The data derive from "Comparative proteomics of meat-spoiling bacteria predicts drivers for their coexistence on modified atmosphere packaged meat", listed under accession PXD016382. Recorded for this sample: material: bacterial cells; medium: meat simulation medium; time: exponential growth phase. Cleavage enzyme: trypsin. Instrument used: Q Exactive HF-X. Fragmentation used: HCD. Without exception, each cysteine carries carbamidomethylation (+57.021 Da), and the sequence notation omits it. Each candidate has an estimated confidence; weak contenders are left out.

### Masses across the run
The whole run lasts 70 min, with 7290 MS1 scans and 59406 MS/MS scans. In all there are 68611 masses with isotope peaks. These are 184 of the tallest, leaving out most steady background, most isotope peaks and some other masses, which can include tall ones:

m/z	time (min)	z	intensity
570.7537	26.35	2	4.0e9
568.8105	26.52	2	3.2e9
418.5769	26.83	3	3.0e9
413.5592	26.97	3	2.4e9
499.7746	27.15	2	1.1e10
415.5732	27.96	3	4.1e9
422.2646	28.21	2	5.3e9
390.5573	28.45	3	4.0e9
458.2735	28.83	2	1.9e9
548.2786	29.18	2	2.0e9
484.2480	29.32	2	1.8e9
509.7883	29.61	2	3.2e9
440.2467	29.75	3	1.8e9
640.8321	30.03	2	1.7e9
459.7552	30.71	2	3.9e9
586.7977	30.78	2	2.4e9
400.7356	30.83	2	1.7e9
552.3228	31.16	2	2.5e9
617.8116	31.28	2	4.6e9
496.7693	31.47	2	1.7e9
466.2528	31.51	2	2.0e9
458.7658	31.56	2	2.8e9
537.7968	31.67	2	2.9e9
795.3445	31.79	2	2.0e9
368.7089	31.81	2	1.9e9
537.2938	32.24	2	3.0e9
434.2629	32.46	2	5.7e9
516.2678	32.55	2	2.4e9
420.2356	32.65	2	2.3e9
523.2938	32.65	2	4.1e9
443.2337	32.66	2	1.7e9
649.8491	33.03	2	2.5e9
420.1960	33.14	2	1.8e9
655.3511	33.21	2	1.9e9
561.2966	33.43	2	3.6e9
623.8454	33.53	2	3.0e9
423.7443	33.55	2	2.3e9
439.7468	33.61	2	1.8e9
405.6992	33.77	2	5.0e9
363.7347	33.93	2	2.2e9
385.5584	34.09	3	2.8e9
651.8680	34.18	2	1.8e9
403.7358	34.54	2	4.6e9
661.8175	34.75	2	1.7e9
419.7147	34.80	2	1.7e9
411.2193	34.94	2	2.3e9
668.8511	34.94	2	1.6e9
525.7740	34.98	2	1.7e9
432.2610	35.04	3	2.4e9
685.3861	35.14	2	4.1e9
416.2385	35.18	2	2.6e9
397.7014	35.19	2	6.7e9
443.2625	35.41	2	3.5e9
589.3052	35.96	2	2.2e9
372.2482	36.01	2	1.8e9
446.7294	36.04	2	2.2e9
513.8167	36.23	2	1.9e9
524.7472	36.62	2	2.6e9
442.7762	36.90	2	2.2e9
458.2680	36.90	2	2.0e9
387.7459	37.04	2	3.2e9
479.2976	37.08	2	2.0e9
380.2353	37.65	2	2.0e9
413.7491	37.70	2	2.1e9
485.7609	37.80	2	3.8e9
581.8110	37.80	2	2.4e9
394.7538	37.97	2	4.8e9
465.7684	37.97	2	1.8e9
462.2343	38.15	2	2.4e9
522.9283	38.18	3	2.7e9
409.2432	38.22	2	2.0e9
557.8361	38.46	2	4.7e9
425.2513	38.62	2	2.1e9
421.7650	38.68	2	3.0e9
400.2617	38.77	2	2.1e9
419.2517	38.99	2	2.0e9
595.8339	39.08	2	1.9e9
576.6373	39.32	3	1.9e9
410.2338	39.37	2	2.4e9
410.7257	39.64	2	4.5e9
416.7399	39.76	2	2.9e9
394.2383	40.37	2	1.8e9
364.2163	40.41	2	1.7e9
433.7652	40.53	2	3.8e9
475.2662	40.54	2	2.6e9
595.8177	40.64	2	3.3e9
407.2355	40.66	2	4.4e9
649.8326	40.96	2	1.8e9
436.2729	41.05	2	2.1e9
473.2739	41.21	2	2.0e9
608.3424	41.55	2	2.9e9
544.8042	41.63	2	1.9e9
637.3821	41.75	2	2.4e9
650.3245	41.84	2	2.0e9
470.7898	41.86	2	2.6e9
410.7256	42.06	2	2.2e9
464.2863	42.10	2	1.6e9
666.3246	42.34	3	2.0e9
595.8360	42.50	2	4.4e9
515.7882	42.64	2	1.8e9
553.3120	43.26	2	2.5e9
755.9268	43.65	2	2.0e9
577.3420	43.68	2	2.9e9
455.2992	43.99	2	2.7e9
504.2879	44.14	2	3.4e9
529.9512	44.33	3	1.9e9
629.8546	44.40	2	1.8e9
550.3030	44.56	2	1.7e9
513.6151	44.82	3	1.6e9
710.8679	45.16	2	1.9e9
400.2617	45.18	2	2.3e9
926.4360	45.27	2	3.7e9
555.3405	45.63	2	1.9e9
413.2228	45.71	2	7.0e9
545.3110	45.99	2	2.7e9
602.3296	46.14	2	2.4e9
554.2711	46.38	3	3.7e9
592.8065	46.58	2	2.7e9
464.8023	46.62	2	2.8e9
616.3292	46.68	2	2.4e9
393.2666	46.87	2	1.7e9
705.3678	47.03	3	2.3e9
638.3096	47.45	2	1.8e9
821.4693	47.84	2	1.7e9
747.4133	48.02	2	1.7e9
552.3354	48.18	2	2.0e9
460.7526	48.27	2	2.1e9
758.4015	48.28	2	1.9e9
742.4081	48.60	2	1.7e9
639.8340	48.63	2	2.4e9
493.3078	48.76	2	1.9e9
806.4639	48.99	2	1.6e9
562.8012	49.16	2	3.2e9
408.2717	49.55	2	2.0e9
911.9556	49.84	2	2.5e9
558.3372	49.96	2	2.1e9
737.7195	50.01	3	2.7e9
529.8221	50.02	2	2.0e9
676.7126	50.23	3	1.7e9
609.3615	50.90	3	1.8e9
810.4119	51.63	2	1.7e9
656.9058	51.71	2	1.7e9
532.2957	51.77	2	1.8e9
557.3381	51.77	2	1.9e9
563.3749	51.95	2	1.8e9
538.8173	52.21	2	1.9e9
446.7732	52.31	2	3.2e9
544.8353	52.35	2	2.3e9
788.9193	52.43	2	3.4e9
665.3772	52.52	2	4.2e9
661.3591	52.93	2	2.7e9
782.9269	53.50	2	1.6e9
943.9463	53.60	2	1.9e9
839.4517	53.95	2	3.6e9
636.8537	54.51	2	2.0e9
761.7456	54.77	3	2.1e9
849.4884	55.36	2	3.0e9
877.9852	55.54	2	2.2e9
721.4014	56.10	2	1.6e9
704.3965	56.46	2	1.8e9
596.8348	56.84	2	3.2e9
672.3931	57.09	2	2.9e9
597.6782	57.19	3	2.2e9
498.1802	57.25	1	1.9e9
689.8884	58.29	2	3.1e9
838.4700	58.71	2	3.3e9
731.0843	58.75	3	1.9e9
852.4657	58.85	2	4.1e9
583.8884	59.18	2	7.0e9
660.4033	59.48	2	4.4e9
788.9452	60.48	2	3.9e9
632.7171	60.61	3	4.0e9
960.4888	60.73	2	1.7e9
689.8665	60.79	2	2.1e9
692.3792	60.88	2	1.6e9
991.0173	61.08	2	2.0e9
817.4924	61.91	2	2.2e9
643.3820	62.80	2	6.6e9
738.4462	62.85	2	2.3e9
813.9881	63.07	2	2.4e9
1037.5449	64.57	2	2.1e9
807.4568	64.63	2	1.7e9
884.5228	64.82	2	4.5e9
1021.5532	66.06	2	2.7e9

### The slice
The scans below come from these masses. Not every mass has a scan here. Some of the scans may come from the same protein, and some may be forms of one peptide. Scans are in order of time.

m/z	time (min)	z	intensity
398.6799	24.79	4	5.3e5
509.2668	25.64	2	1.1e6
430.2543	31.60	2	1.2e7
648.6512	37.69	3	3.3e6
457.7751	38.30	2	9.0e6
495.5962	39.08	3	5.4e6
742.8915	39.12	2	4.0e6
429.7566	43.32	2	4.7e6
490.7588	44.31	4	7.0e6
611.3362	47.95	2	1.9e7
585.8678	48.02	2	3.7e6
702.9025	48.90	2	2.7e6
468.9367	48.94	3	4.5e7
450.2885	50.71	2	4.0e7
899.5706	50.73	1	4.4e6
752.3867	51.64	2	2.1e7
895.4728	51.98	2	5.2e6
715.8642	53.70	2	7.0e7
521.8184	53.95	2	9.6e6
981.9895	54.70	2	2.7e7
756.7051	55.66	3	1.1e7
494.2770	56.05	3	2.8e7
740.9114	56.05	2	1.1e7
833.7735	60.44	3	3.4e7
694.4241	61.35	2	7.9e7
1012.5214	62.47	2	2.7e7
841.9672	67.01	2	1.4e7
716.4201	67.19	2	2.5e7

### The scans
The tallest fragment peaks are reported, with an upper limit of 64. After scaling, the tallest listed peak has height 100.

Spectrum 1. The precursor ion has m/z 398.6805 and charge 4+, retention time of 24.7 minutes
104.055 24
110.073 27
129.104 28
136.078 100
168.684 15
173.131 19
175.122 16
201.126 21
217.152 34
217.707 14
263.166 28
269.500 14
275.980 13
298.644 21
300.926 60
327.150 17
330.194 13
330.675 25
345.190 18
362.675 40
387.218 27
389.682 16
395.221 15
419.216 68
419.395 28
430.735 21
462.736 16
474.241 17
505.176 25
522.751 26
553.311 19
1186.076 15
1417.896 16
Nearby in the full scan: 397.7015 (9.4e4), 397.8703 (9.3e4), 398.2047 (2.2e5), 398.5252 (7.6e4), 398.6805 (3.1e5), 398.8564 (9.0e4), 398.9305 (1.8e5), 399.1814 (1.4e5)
What each peak is:
175.122  y1
298.644  y4(2+)
327.150  y5(2+)
362.675  y6(2+)
419.216  y7(2+)
462.736  y8(2+)
505.176  b5
395.221  y3-64
330.675  y6-64(2+)
387.218  y7-64(2+)
430.735  y8-64(2+)
173.131  int. SL-28
201.126  int. SL
104.055  imm(M)
110.073  imm(H)
136.078  imm(Y)
Putative peptide: M(+15.99)GEGNYSLAGHHM(+15.99)R
Conf.: 99%

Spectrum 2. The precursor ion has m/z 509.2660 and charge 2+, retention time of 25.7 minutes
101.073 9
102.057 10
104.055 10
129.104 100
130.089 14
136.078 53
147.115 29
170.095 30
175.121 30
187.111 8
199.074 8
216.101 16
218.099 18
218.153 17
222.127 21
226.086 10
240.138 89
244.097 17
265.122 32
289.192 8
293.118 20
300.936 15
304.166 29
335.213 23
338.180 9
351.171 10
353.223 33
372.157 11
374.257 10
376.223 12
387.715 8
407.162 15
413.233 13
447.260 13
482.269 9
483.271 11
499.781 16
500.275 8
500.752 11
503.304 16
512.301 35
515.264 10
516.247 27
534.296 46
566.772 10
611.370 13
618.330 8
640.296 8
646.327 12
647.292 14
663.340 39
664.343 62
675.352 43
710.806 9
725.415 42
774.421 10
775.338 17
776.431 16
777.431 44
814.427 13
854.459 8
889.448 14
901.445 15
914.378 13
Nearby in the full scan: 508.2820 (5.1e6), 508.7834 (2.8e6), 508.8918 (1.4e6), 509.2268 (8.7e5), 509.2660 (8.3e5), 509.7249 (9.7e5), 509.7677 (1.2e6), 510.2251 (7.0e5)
What each peak is:
175.121  y1
413.233  y3
512.301  y4
611.370  y5
725.415  y6
854.459  y7
293.118  b2
407.162  b3
265.122  a2
500.752  p-17(2+)
102.057  imm(E)
136.078  imm(Y)
Putative peptide: YENVVTHR
Conf.: 99%

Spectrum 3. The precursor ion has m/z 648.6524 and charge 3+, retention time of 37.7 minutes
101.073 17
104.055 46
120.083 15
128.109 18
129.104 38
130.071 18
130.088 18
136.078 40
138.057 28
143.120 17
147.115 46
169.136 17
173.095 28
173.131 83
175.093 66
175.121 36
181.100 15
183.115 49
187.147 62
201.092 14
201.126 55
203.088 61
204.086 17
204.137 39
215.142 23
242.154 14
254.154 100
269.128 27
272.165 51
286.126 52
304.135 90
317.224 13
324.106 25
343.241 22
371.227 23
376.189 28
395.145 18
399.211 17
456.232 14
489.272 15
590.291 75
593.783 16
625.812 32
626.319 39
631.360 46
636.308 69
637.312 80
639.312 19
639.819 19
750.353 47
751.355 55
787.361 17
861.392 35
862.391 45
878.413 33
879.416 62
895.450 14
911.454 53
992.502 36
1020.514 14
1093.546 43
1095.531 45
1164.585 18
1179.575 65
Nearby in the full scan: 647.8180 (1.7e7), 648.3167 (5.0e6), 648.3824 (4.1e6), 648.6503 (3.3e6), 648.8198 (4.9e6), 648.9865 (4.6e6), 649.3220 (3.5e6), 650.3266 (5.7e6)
What each peak is:
147.115  y1
317.224  y3
489.272  y5
911.454  y9
456.232  y9(2+)
1179.575  y12
590.291  y12(2+)
625.812  y13(2+)
787.361  y15(2+)
201.126  b2
272.165  b3
129.104  y1-18
130.088  y1-17
183.115  b2-18
254.154  b3-18
173.131  a2
269.128  int. PGN
286.126  int. PGM
395.145  int. YCA
104.055  imm(M)
136.078  imm(Y)
626.319  y13(2+) M+1
Putative peptide: VTAVYCAPGNPGMHGDGIK
Conf.: 99%
Likely co-fragmented peptide: MATIQNPYGDGK (2+), giving b2 203.088, y2 204.137, b3 304.135, y4 376.189, y6 636.308, y7 750.353, y8 878.413

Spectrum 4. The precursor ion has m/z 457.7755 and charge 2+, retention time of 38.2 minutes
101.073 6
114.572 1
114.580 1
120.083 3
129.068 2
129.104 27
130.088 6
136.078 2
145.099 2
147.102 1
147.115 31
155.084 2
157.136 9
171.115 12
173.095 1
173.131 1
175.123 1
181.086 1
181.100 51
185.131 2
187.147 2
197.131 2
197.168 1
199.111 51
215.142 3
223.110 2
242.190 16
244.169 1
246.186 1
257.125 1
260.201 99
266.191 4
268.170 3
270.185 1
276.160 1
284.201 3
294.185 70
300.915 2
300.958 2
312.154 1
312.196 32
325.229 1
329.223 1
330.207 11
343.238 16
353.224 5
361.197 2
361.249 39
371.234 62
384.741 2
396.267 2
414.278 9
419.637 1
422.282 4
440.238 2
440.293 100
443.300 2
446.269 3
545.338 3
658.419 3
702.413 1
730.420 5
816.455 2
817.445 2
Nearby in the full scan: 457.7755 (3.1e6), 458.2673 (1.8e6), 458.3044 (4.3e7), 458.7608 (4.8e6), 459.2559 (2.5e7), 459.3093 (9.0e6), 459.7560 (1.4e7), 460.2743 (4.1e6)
What each peak is:
147.115  y1
276.160  y2
446.269  y4
545.338  y5
658.419  y6
129.068  b2
129.104  y1-18
130.088  y1-17
371.234  y3-18
384.741  y7-18(2+)
101.073  a2
Putative peptide: GAQLVGLEK
Conf.: 80%
Also possible: something unlisted, 20%

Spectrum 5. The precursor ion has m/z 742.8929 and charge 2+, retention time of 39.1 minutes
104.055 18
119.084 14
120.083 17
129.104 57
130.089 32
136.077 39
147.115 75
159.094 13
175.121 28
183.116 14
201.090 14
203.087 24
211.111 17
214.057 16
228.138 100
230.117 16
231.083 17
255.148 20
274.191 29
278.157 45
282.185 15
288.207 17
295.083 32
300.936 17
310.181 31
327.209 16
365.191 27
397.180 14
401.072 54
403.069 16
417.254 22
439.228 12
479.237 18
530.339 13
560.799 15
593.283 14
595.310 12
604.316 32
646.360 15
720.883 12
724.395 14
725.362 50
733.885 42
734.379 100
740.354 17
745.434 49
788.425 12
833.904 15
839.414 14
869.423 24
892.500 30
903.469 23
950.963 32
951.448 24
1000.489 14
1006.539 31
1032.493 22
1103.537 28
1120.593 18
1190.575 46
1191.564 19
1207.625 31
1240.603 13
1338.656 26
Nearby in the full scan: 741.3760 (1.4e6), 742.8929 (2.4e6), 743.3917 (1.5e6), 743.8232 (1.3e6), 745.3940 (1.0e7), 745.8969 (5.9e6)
What each peak is:
147.115  y1
278.157  y2
365.191  y3
479.237  y4
593.283  y5
740.354  y6
839.414  y7
646.360  b6
745.434  b7
892.500  b8
1006.539  b9
1120.593  b10
560.799  b10(2+)
1207.625  b11
604.316  b11(2+)
1338.656  b12
129.104  y1-18
130.089  y1-17
595.310  b11-18(2+)
733.885  p-18(2+)
734.379  p-17(2+)
104.055  imm(M)
120.083  imm(F)
Putative peptide: RLSTTSVFNNSMK
Conf.: 99%
Likely co-fragmented peptide: M(+15.99)M(+15.99)SAEDEEIELR (2+), giving y1 175.121, y2 288.207, b2 295.083, y3 417.254, y4 530.339, y6 788.425, y8 1032.493, y9 1103.537, y10 1190.575

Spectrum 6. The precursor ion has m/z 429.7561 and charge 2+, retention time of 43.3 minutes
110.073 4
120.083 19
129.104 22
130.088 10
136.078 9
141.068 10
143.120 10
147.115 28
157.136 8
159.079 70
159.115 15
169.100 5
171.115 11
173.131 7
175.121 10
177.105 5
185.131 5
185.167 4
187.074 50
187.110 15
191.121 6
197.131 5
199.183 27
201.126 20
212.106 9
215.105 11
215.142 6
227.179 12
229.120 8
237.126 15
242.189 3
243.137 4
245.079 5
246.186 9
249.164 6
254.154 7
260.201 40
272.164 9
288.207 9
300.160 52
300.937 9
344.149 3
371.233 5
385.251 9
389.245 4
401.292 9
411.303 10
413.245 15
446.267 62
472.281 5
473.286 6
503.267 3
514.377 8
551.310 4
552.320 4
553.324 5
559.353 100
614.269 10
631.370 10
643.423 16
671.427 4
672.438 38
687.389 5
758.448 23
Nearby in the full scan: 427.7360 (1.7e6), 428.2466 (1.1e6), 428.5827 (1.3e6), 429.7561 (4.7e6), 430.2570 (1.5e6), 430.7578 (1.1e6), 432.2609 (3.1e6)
What each peak is:
147.115  y1
260.201  y2
389.245  y3
446.267  y4
559.353  y5
672.438  y6
187.074  b2
300.160  b3
413.245  b4
129.104  y1-18
130.088  y1-17
242.189  y2-18
371.233  y3-18
159.079  a2
272.164  a3
385.251  a4
143.120  int. IG-28
157.136  int. AI-28
171.115  int. IG
185.131  int. AI
199.183  int. II-28
215.142  int. EI-28
227.179  int. II
243.137  int. EI
Putative peptide: DAIIGEIK
Conf.: 95%

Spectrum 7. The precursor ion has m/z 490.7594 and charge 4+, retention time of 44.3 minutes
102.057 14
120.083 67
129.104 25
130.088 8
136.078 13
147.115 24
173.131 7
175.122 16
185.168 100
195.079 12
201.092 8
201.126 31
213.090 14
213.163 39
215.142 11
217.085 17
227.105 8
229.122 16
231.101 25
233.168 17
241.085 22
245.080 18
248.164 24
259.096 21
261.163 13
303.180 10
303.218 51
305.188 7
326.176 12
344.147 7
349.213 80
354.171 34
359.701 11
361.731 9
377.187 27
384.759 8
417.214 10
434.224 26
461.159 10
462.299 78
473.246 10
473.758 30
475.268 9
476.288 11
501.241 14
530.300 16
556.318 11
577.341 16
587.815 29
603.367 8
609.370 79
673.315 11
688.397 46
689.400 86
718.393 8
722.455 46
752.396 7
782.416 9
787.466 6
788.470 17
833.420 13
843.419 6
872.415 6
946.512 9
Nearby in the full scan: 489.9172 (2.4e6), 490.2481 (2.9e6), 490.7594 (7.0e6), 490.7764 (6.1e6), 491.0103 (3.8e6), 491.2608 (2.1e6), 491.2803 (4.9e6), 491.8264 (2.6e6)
What each peak is:
175.122  y1
303.218  y2
475.268  y4
603.367  y5
718.393  y6
359.701  y6(2+)
833.420  y7
417.214  y7(2+)
946.512  y8
473.758  y8(2+)
530.300  y9(2+)
587.815  y10(2+)
752.396  y13(2+)
213.163  b2
673.315  b6
185.168  a2
344.147  int. VDE
461.159  int. DETD
102.057  imm(E)
Putative peptide: IVDETDIDILDDKGDKR
Conf.: 99%
Likely co-fragmented peptide: EELFITTK (2+), giving y1 147.115, y2 248.164, b2 259.096, y3 349.213, y4 462.299, y5 609.370, y6 722.455

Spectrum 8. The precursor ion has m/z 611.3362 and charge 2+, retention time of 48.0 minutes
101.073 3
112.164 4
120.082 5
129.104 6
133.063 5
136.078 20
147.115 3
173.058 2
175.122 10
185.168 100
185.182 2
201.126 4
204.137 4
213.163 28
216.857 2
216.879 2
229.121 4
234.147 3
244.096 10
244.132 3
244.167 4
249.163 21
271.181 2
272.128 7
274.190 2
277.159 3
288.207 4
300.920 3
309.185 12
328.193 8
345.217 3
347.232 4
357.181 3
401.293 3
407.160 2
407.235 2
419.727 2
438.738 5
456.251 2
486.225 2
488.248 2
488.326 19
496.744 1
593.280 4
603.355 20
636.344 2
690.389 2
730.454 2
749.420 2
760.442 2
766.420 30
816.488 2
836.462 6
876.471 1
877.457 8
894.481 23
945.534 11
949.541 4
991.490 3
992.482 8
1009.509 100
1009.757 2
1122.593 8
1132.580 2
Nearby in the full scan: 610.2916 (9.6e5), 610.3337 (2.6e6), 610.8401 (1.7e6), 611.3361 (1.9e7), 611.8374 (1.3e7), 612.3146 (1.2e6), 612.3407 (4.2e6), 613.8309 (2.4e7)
What each peak is:
175.122  y1
288.207  y2
401.293  y3
488.326  y4
603.355  y5
766.420  y6
894.481  y7
1009.509  y8
1122.593  y9
213.163  b2
328.193  b3
456.251  b4
271.181  y2-17
876.471  y7-18
877.457  y7-17
438.738  y7-18(2+)
991.490  y8-18
992.482  y8-17
496.744  y8-17(2+)
185.168  a2
201.126  int. SL
229.121  int. ID
244.096  int. DQ
357.181  int. IDQ
407.160  int. DQY
101.073  imm(Q)
136.078  imm(Y)
Putative peptide: VIDQYDSLLR
Conf.: 99%

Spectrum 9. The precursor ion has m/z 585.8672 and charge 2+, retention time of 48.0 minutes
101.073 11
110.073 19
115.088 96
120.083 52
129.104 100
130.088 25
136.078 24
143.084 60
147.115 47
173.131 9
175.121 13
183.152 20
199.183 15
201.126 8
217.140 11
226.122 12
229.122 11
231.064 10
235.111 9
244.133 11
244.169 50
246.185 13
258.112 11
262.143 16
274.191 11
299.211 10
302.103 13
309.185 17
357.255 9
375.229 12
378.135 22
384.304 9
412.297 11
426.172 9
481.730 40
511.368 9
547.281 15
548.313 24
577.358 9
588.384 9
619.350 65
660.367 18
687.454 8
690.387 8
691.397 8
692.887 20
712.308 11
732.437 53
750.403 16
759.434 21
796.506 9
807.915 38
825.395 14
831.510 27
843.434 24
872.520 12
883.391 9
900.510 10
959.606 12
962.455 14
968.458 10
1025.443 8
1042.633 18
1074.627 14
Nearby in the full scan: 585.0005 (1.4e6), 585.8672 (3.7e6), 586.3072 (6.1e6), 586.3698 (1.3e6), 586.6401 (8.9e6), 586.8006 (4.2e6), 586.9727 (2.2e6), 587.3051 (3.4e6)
What each peak is:
147.115  y1
262.143  y2
375.229  y3
547.281  y5
660.367  y6
759.434  y7
872.520  y8
1042.633  y10
299.211  b3
412.297  b4
511.368  b5
796.506  b8
129.104  y1-18
130.088  y1-17
244.133  y2-18
384.304  a4
577.358  p-17(2+)
Putative peptide: KGLIVIGDLDK
Conf.: 99%
Likely co-fragmented peptide: AADDFYDKVLASNTVK (3+), giving b2 143.084, y2 246.185, b3 258.112, y5 548.313, y6 619.350, y7 732.437, y8 831.510, y9 959.606, y10 1074.627

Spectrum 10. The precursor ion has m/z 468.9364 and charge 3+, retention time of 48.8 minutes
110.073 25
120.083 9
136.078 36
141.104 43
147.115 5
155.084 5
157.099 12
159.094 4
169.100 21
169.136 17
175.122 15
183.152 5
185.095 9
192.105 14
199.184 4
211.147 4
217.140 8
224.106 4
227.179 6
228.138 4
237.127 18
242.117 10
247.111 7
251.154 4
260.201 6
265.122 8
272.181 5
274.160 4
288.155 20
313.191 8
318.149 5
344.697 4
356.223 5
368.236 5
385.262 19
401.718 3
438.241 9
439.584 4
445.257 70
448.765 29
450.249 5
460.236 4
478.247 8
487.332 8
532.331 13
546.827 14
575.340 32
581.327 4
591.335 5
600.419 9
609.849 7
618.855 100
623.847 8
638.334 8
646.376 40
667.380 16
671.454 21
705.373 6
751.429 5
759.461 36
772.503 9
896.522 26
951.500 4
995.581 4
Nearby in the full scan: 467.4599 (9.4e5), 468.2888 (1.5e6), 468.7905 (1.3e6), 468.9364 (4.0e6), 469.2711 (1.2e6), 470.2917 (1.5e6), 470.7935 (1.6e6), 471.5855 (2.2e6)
What each peak is:
175.122  y1
385.262  y3
532.331  y4
646.376  y5
759.461  y6
896.522  y7
448.765  y7(2+)
546.827  y9(2+)
575.340  y10(2+)
618.855  y11(2+)
667.380  y12(2+)
445.257  y12(3+)
169.100  b2
368.236  y3-17
609.849  y11-18(2+)
141.104  a2
228.138  a3
155.084  int. GP
157.099  int. PS-28
183.152  int. PL-28
185.095  int. PS
211.147  int. PL
224.106  int. PSG-18
242.117  int. PSG
251.154  int. HL
438.241  int. PSGPV
110.073  imm(H)
120.083  imm(F)
Putative peptide: APSGPVHLNFPLR
Conf.: 99%

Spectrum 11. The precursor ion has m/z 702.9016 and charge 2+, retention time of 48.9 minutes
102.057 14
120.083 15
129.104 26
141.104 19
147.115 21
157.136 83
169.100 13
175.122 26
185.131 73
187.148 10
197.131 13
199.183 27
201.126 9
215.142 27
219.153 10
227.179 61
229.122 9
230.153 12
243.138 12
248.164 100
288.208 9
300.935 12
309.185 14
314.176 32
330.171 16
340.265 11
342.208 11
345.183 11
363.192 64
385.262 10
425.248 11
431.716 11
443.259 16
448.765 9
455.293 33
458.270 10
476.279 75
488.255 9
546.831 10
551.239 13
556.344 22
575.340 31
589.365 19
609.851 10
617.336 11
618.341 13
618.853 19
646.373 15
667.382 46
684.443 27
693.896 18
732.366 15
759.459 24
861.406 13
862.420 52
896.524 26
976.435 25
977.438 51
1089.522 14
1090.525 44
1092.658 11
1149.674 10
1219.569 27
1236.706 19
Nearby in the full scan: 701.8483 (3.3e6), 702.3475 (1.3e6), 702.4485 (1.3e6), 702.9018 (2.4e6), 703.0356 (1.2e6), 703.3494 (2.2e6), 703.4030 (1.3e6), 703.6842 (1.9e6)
The same neutral mass as scan 10, in a different charge state and at about the same time. Shared peaks include that scan's y5, y6, y7, y7(2+), y9(2+), y10(2+), y11(2+) and y12(2+).
What each peak is:
175.122  y1
288.208  y2
385.262  y3
646.373  y5
759.459  y6
896.524  y7
448.765  y7(2+)
1092.658  y9
546.831  y9(2+)
1149.674  y10
575.340  y10(2+)
1236.706  y11
618.853  y11(2+)
667.382  y12(2+)
169.100  b2
609.851  y11-18(2+)
141.104  a2
693.896  p-18(2+)
120.083  imm(F)
Putative peptide: APSGPVHLNFPLR
Conf.: 99%
Likely co-fragmented peptide: ALELDEDDDVLR (2+), giving b2 185.131, b3 314.176, y5 617.336, y6 732.366, y7 861.406, y8 976.435, y9 1089.522

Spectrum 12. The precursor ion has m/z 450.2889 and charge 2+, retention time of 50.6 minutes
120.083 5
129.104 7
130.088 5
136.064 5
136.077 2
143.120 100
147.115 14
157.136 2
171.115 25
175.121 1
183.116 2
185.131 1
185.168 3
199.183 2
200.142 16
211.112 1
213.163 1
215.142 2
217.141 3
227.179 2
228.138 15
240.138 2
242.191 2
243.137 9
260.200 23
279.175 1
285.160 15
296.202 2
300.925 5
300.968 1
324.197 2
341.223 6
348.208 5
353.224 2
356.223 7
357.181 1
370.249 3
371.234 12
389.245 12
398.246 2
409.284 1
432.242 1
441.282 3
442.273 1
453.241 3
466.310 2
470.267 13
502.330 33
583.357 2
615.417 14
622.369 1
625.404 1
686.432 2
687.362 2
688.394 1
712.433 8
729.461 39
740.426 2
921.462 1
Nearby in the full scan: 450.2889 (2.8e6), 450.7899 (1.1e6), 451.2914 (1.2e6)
What each peak is:
147.115  y1
260.200  y2
389.245  y3
502.330  y4
615.417  y5
729.461  y6
171.115  b2
285.160  b3
398.246  b4
129.104  y1-18
130.088  y1-17
242.191  y2-18
371.234  y3-18
712.433  y6-17
622.369  b6-18
143.120  a2
370.249  a4
441.282  p-18(2+)
199.183  int. II-28
200.142  int. LN-28
215.142  int. IE-28
227.179  int. II
228.138  int. LN
243.137  int. IE
341.223  int. LNI
356.223  int. IIE
470.267  int. NIIE
Putative peptide: GLNIIEIK
Conf.: 99%

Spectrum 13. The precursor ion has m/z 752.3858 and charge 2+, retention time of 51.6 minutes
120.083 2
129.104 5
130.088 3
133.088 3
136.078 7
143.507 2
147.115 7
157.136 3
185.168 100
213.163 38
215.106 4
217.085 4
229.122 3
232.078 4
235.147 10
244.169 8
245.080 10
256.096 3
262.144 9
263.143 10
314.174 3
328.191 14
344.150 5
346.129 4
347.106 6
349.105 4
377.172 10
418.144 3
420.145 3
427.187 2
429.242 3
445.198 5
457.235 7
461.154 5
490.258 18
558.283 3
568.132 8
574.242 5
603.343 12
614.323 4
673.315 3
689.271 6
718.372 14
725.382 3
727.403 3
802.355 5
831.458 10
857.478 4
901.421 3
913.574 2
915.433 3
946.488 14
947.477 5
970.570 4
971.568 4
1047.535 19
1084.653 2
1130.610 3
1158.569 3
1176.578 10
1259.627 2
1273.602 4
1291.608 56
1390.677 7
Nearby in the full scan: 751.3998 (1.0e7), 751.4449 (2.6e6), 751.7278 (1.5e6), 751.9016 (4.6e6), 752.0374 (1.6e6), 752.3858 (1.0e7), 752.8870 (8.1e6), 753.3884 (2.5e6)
Relative to scan 7, the neutral mass is about 456.25 Da lighter. The peaks in common include scan 7's b2 and b6. Shifted by that mass: scan 7's y5 to 147.115 (y1 here), y6 to 262.144 (y2 here), y7 to 377.172 (y3 here), y8 to 490.258 (y4 here).
What each peak is:
147.115  y1
262.144  y2
377.172  y3
490.258  y4
603.343  y5
718.372  y6
831.458  y7
946.488  y8
1047.535  y9
1176.578  y10
1291.608  y11
1390.677  y12
213.163  b2
328.191  b3
457.235  b4
558.283  b5
673.315  b6
901.421  b8
129.104  y1-18
130.088  y1-17
1158.569  y10-18
1273.602  y11-18
185.168  a2
429.242  a4
215.106  int. VD
217.085  int. TD
229.122  int. DI
245.080  int. DE
344.150  int. VDE
346.129  int. DET
445.198  int. VDET
Putative peptide: IVDETDIDILDDK
Conf.: 99%

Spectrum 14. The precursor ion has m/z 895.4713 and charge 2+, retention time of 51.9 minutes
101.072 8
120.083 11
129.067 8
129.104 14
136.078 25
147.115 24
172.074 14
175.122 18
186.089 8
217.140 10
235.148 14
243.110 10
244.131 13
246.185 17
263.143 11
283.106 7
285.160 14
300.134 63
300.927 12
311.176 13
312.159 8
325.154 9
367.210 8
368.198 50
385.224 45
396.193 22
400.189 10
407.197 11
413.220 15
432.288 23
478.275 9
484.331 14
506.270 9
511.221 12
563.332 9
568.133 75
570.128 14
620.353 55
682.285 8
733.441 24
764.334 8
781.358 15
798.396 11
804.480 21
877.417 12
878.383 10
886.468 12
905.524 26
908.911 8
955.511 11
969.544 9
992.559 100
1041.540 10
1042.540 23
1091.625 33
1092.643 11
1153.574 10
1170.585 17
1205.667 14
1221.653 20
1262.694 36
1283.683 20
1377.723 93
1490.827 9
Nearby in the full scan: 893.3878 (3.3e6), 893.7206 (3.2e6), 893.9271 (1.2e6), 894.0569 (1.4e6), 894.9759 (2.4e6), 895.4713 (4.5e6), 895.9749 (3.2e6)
What each peak is:
147.115  y1
246.185  y2
432.288  y4
563.332  y5
620.353  y6
733.441  y7
804.480  y8
905.524  y9
992.559  y10
1091.625  y11
1205.667  y12
1262.694  y13
1377.723  y14
129.067  b2
243.110  b3
300.134  b4
413.220  b5
1170.585  b13
129.104  y1-18
283.106  b4-17
396.193  b5-17
511.221  b6-17
682.285  b8-17
781.358  b9-17
1153.574  b13-17
101.072  a2
385.224  a5
886.468  p-18(2+)
172.074  int. NG
186.089  int. AN
285.160  int. NGI
400.189  int. NGID
Putative peptide: GANGIDGNVSTALGMSVVK
Conf.: 99%

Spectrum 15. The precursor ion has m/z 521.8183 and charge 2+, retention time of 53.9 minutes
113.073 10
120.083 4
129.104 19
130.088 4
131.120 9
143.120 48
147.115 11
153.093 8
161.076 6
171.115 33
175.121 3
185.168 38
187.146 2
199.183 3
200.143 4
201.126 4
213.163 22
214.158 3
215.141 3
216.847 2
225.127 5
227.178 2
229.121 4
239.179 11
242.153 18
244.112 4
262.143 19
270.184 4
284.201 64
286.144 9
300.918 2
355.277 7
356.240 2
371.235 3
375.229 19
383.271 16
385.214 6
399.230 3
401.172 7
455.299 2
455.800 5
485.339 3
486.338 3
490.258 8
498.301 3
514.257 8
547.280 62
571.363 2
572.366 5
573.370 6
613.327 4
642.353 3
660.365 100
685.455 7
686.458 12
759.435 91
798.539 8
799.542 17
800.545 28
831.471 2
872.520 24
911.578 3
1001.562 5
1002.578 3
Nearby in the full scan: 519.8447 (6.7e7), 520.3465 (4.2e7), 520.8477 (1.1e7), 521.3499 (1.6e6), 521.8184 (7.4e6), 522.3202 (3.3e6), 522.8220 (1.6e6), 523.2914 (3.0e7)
Against scan 9, this peptide measures about 128.10 Da lighter. The peaks in common include that scan's y1, y2, y3, y5, y6, y7 and y8. Shifted by that mass: scan 9's b3 to 171.115 (b2 here), b4 to 284.201 (b3 here), b5 to 383.271 (b4 here).
What each peak is:
147.115  y1
262.143  y2
375.229  y3
490.258  y4
547.280  y5
660.365  y6
759.435  y7
872.520  y8
171.115  b2
284.201  b3
383.271  b4
129.104  y1-18
130.088  y1-17
642.353  y6-18
143.120  a2
355.277  a4
185.168  int. IV-28
199.183  int. LI-28
201.126  int. DL-28
213.163  int. IV
227.178  int. LI
229.121  int. DL
270.184  int. VIG
286.144  int. IGD
385.214  int. VIGD
399.230  int. IGDL
401.172  int. GDLD
Putative peptide: GLIVIGDLDK
Conf.: 99%

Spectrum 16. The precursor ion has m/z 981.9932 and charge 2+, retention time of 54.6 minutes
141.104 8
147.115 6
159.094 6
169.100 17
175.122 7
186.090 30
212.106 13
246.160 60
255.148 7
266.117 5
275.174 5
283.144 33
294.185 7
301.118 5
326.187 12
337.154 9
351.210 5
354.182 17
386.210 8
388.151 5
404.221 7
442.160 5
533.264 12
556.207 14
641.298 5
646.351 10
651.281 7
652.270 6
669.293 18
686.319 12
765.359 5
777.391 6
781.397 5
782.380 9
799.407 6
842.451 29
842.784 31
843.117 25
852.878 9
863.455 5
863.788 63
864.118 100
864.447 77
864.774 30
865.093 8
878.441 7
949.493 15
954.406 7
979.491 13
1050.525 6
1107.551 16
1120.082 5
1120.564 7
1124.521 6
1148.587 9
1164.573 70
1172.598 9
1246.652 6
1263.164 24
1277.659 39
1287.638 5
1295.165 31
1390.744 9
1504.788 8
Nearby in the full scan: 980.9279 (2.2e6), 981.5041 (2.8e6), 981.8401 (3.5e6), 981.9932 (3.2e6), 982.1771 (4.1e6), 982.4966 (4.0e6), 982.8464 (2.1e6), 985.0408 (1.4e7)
What each peak is:
147.115  y1
275.174  y2
404.221  y3
533.264  y4
646.351  y5
777.391  y6
878.441  y7
979.491  y8
1050.525  y9
1107.551  y10
1164.573  y11
1277.659  y12
1390.744  y13
1504.788  y14
388.151  b4
686.319  b7
799.407  b8
386.210  y3-18
442.160  b5-17
556.207  b6-17
669.293  b7-17
781.397  b8-18
782.380  b8-17
186.090  int. GGA
301.118  int. NDA
Putative peptide: GTNDANLLGGATTMLEEQK
Conf.: 99%

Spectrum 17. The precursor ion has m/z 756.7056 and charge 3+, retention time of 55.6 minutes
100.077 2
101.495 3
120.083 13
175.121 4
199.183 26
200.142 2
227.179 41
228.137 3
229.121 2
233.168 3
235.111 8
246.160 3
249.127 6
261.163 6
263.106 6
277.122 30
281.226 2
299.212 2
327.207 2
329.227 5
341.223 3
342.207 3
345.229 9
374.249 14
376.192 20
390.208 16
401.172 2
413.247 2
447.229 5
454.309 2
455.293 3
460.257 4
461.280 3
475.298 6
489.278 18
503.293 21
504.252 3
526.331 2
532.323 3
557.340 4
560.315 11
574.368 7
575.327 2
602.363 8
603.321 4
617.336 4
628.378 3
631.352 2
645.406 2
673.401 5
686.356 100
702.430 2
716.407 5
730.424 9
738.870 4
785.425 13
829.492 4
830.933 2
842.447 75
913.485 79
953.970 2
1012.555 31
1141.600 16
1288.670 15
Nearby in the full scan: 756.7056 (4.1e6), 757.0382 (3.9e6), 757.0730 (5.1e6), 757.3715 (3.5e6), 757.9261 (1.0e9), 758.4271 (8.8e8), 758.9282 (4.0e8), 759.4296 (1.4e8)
What each peak is:
738.870  y12(2+)
830.933  y14(2+)
953.970  y16(2+)
263.106  b2
235.111  a2
120.083  imm(F)
Putative peptide: DFVDMALPEDRPEMLQYAK
Conf.: 60%
Also possible: something unlisted, 40%

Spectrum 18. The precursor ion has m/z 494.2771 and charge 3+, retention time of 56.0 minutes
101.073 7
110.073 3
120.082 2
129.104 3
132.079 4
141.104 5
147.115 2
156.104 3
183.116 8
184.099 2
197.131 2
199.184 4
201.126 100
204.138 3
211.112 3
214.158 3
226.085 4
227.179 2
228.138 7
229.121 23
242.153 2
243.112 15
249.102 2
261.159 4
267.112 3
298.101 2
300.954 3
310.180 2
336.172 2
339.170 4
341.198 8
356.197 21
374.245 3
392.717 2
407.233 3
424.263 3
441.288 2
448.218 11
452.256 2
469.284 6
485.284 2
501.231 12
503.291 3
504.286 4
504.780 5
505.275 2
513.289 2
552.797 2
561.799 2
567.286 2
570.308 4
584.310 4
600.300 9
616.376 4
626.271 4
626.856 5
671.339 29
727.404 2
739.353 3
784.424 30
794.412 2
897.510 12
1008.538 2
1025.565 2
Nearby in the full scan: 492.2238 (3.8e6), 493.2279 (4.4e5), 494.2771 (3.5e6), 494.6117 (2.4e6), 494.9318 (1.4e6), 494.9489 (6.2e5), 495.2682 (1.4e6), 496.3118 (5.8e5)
What each peak is:
147.115  y1
204.138  y2
341.198  y3
501.231  y4
600.300  y5
671.339  y6
336.172  y6(2+)
784.424  y7
392.717  y7(2+)
897.510  y8
1025.565  y9
513.289  y9(2+)
570.308  y10(2+)
626.856  y11(2+)
229.121  b2
584.310  b5
129.104  y1-18
1008.538  y9-17
504.780  y9-17(2+)
561.799  y10-17(2+)
211.112  b2-18
567.286  b5-17
201.126  a2
199.184  int. LL-28
214.158  int. QI-28
227.179  int. LL
228.138  int. LN
242.153  int. QI
243.112  int. NQ
298.101  int. CH
356.197  int. LNQ
469.284  int. LLNQ
101.073  imm(Q)
110.073  imm(H)
Putative peptide: DLLNQIIAVCHGK
Conf.: 99%

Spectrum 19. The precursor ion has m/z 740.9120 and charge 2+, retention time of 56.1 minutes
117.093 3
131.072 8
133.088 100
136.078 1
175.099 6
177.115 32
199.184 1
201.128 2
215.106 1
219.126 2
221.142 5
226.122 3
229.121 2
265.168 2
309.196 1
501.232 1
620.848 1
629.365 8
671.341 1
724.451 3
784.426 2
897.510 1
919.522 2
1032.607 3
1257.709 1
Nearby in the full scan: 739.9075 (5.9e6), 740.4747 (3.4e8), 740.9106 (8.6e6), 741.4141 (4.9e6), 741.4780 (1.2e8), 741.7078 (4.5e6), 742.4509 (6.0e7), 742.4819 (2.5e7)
The same neutral mass as scan 18, at another charge and at about the same time. The peaks in common include that scan's b2, y4, y6, y7 and y8.
What each peak is:
501.232  y4
671.341  y6
784.426  y7
897.510  y8
229.121  b2
201.128  a2
Putative peptide: DLLNQIIAVCHGK
Conf.: 90%

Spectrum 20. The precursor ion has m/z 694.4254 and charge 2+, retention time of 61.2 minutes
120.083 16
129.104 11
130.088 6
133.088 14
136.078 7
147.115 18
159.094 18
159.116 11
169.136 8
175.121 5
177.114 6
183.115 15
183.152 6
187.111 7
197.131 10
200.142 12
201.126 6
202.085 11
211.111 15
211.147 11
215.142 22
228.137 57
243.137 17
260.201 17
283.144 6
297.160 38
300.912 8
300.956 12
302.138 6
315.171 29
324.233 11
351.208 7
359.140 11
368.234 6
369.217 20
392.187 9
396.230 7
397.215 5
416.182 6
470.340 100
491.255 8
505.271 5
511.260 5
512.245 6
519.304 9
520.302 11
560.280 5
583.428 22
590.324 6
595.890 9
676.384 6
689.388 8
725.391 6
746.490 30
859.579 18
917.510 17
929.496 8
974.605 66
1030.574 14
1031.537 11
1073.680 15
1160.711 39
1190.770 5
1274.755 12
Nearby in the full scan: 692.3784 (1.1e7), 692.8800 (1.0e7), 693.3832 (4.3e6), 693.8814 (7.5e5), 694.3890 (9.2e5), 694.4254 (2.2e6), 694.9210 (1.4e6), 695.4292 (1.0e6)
What each peak is:
147.115  y1
260.201  y2
470.340  y4
583.428  y5
746.490  y6
859.579  y7
974.605  y8
1073.680  y9
1160.711  y10
1274.755  y11
228.137  b2
315.171  b3
129.104  y1-18
130.088  y1-17
211.111  b2-17
297.160  b3-18
396.230  b4-18
397.215  b4-17
511.260  b5-18
512.245  b5-17
200.142  a2
159.116  int. SV-28
183.152  int. LP-28
187.111  int. SV
202.085  int. NS
211.147  int. LP
302.138  int. SVD
324.233  int. LPI
392.187  int. DLY
416.182  int. NSVD
491.255  int. VDLY
505.271  int. DLYL
136.078  imm(Y)
Putative peptide: INSVDLYLPILK
Conf.: 99%

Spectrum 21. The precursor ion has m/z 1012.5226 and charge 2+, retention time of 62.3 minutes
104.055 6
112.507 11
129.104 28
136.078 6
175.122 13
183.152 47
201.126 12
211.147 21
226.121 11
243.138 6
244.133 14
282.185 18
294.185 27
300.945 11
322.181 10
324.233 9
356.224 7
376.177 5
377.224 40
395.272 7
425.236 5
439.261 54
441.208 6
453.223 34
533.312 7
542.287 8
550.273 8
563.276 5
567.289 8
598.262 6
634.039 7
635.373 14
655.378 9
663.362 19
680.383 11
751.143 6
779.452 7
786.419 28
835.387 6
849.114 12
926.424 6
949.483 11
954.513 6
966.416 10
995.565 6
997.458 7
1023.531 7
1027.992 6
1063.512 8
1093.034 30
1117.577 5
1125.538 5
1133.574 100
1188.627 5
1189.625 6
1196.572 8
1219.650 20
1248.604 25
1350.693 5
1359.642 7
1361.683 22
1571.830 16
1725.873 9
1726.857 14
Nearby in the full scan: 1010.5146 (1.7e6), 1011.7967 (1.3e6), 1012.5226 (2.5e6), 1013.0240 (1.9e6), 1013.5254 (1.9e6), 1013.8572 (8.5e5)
What each peak is:
175.122  y1
949.483  y8
1133.574  y10
567.289  y10(2+)
1248.604  y11
1361.683  y12
1571.830  y14
786.419  y14(2+)
322.181  b3
453.223  b4
550.273  b5
663.362  b6
294.185  a3
324.233  int. PIL
439.261  int. PILD
104.055  imm(M)
Putative peptide: (-17.03)-QPLMPILDPSPFSGEEKR
Conf.: 90%

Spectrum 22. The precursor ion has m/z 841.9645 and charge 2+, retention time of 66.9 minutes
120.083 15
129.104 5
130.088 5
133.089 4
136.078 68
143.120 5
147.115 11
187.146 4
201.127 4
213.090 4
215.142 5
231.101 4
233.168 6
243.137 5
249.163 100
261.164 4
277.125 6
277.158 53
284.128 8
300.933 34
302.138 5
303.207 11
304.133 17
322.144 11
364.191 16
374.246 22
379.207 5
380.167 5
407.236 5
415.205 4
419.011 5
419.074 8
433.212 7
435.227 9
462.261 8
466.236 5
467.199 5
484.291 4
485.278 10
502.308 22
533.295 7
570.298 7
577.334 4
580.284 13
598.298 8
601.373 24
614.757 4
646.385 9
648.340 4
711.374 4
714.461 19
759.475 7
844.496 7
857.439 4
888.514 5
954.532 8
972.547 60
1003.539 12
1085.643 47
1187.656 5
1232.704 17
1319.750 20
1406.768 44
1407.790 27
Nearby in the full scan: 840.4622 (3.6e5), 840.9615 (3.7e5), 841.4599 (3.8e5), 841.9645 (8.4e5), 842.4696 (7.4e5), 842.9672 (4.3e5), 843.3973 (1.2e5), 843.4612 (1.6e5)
What each peak is:
147.115  y1
303.207  y3
374.246  y4
502.308  y5
601.373  y6
714.461  y7
972.547  y9
1085.643  y10
1232.704  y11
1319.750  y12
1406.768  y13
277.158  b2
364.191  b3
598.298  b5
711.374  b6
129.104  y1-18
130.088  y1-17
485.278  y5-17
954.532  y9-18
433.212  b4-18
580.284  b5-18
249.163  a2
570.298  a5
201.127  int. LS
215.142  int. IE-28
233.168  int. FI-28
243.137  int. IE
261.164  int. FI
304.133  int. SSF-18
322.144  int. SSF
435.227  int. LSSF
120.083  imm(F)
136.078  imm(Y)
Putative peptide: YLSSFIEELVQAGVK
Conf.: 99%

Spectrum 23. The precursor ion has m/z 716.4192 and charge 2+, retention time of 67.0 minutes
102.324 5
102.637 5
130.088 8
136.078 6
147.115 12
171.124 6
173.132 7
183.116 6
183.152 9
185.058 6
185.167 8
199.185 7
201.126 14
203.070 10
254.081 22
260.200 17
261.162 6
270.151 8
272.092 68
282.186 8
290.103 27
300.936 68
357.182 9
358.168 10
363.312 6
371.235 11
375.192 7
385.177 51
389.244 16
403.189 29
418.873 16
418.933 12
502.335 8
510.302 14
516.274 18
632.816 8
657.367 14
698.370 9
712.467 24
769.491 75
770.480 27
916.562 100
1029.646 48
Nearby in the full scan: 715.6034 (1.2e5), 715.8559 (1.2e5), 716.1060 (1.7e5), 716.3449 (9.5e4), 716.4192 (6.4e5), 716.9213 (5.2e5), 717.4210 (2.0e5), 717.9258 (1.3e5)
What each peak is:
147.115  y1
260.200  y2
389.244  y3
502.335  y4
712.467  y6
769.491  y7
916.562  y8
1029.646  y9
203.070  b2
290.103  b3
403.189  b4
516.274  b5
130.088  y1-17
371.235  y3-18
185.058  b2-18
272.092  b3-18
385.177  b4-18
375.192  a4
173.132  int. SL-28
183.116  int. SL-18
201.126  int. SL
261.162  int. LF
Putative peptide: DSSLLFGPLLEIK
Conf.: 99%

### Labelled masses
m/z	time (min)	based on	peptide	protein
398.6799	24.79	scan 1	M(+15.99)GEGNYSLAGHHM(+15.99)R	Class A sortase (A0A1D2LW14)
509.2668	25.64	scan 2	YENVVTHR	menD
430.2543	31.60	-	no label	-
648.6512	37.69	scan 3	VTAVYCAPGNPGMHGDGIK	purD
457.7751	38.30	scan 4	GAQLVGLEK (uncertain)	purD, if the peptide is right
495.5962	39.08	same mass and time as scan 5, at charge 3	RLSTTSVFNNSMK	Class A sortase (A0A1D2LW14)
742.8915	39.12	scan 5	RLSTTSVFNNSMK	Class A sortase (A0A1D2LW14)
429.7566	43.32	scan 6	DAIIGEIK	Class A sortase (A0A1D2LW14)
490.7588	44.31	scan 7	IVDETDIDILDDKGDKR	Class A sortase (A0A1D2LW14)
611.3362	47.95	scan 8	VIDQYDSLLR	menD
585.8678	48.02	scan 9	KGLIVIGDLDK	menD
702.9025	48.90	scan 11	APSGPVHLNFPLR	menD
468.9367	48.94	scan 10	APSGPVHLNFPLR	menD
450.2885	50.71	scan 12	GLNIIEIK	menD
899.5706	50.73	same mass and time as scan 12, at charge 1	GLNIIEIK	menD
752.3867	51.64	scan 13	IVDETDIDILDDK	Class A sortase (A0A1D2LW14)
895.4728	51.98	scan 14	GANGIDGNVSTALGMSVVK	menD
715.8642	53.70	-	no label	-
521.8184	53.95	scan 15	GLIVIGDLDK	menD
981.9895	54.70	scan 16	GTNDANLLGGATTMLEEQK	Class A sortase (A0A1D2LW14)
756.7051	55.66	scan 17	DFVDMALPEDRPEMLQYAK (uncertain)	menD, if the peptide is right
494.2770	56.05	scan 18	DLLNQIIAVCHGK	menD
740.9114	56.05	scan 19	DLLNQIIAVCHGK	menD
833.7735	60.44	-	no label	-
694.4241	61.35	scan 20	INSVDLYLPILK	Class A sortase (A0A1D2LW14)
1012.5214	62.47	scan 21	(-17.03)-QPLMPILDPSPFSGEEKR	menD
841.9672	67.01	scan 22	YLSSFIEELVQAGVK	menD
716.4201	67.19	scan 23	DSSLLFGPLLEIK	Class A sortase (A0A1D2LW14)

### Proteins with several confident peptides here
- Scans 1, 5, 6, 7, 13, 16, 20 and 23: 8 peptides of Class A sortase (CNY62_08550, A0A1D2LW14). These scans cover residues 71-83, 87-152 and 175-191 of its 220 residues.
- Scans 2, 8, 9, 10, 11, 12, 14, 15, 18, 19, 21 and 22: 10 peptides of 2-succinyl-5-enolpyruvyl-6-hydroxy-3-cyclohexene-1-carboxylate synthase (menD, A0A1D2LSD9). These scans cover residues 11-25, 164-194, 209-232, 269-278, 432-450, 548-555 and 559-566 of its 581 residues. Scan 17 may belong here too.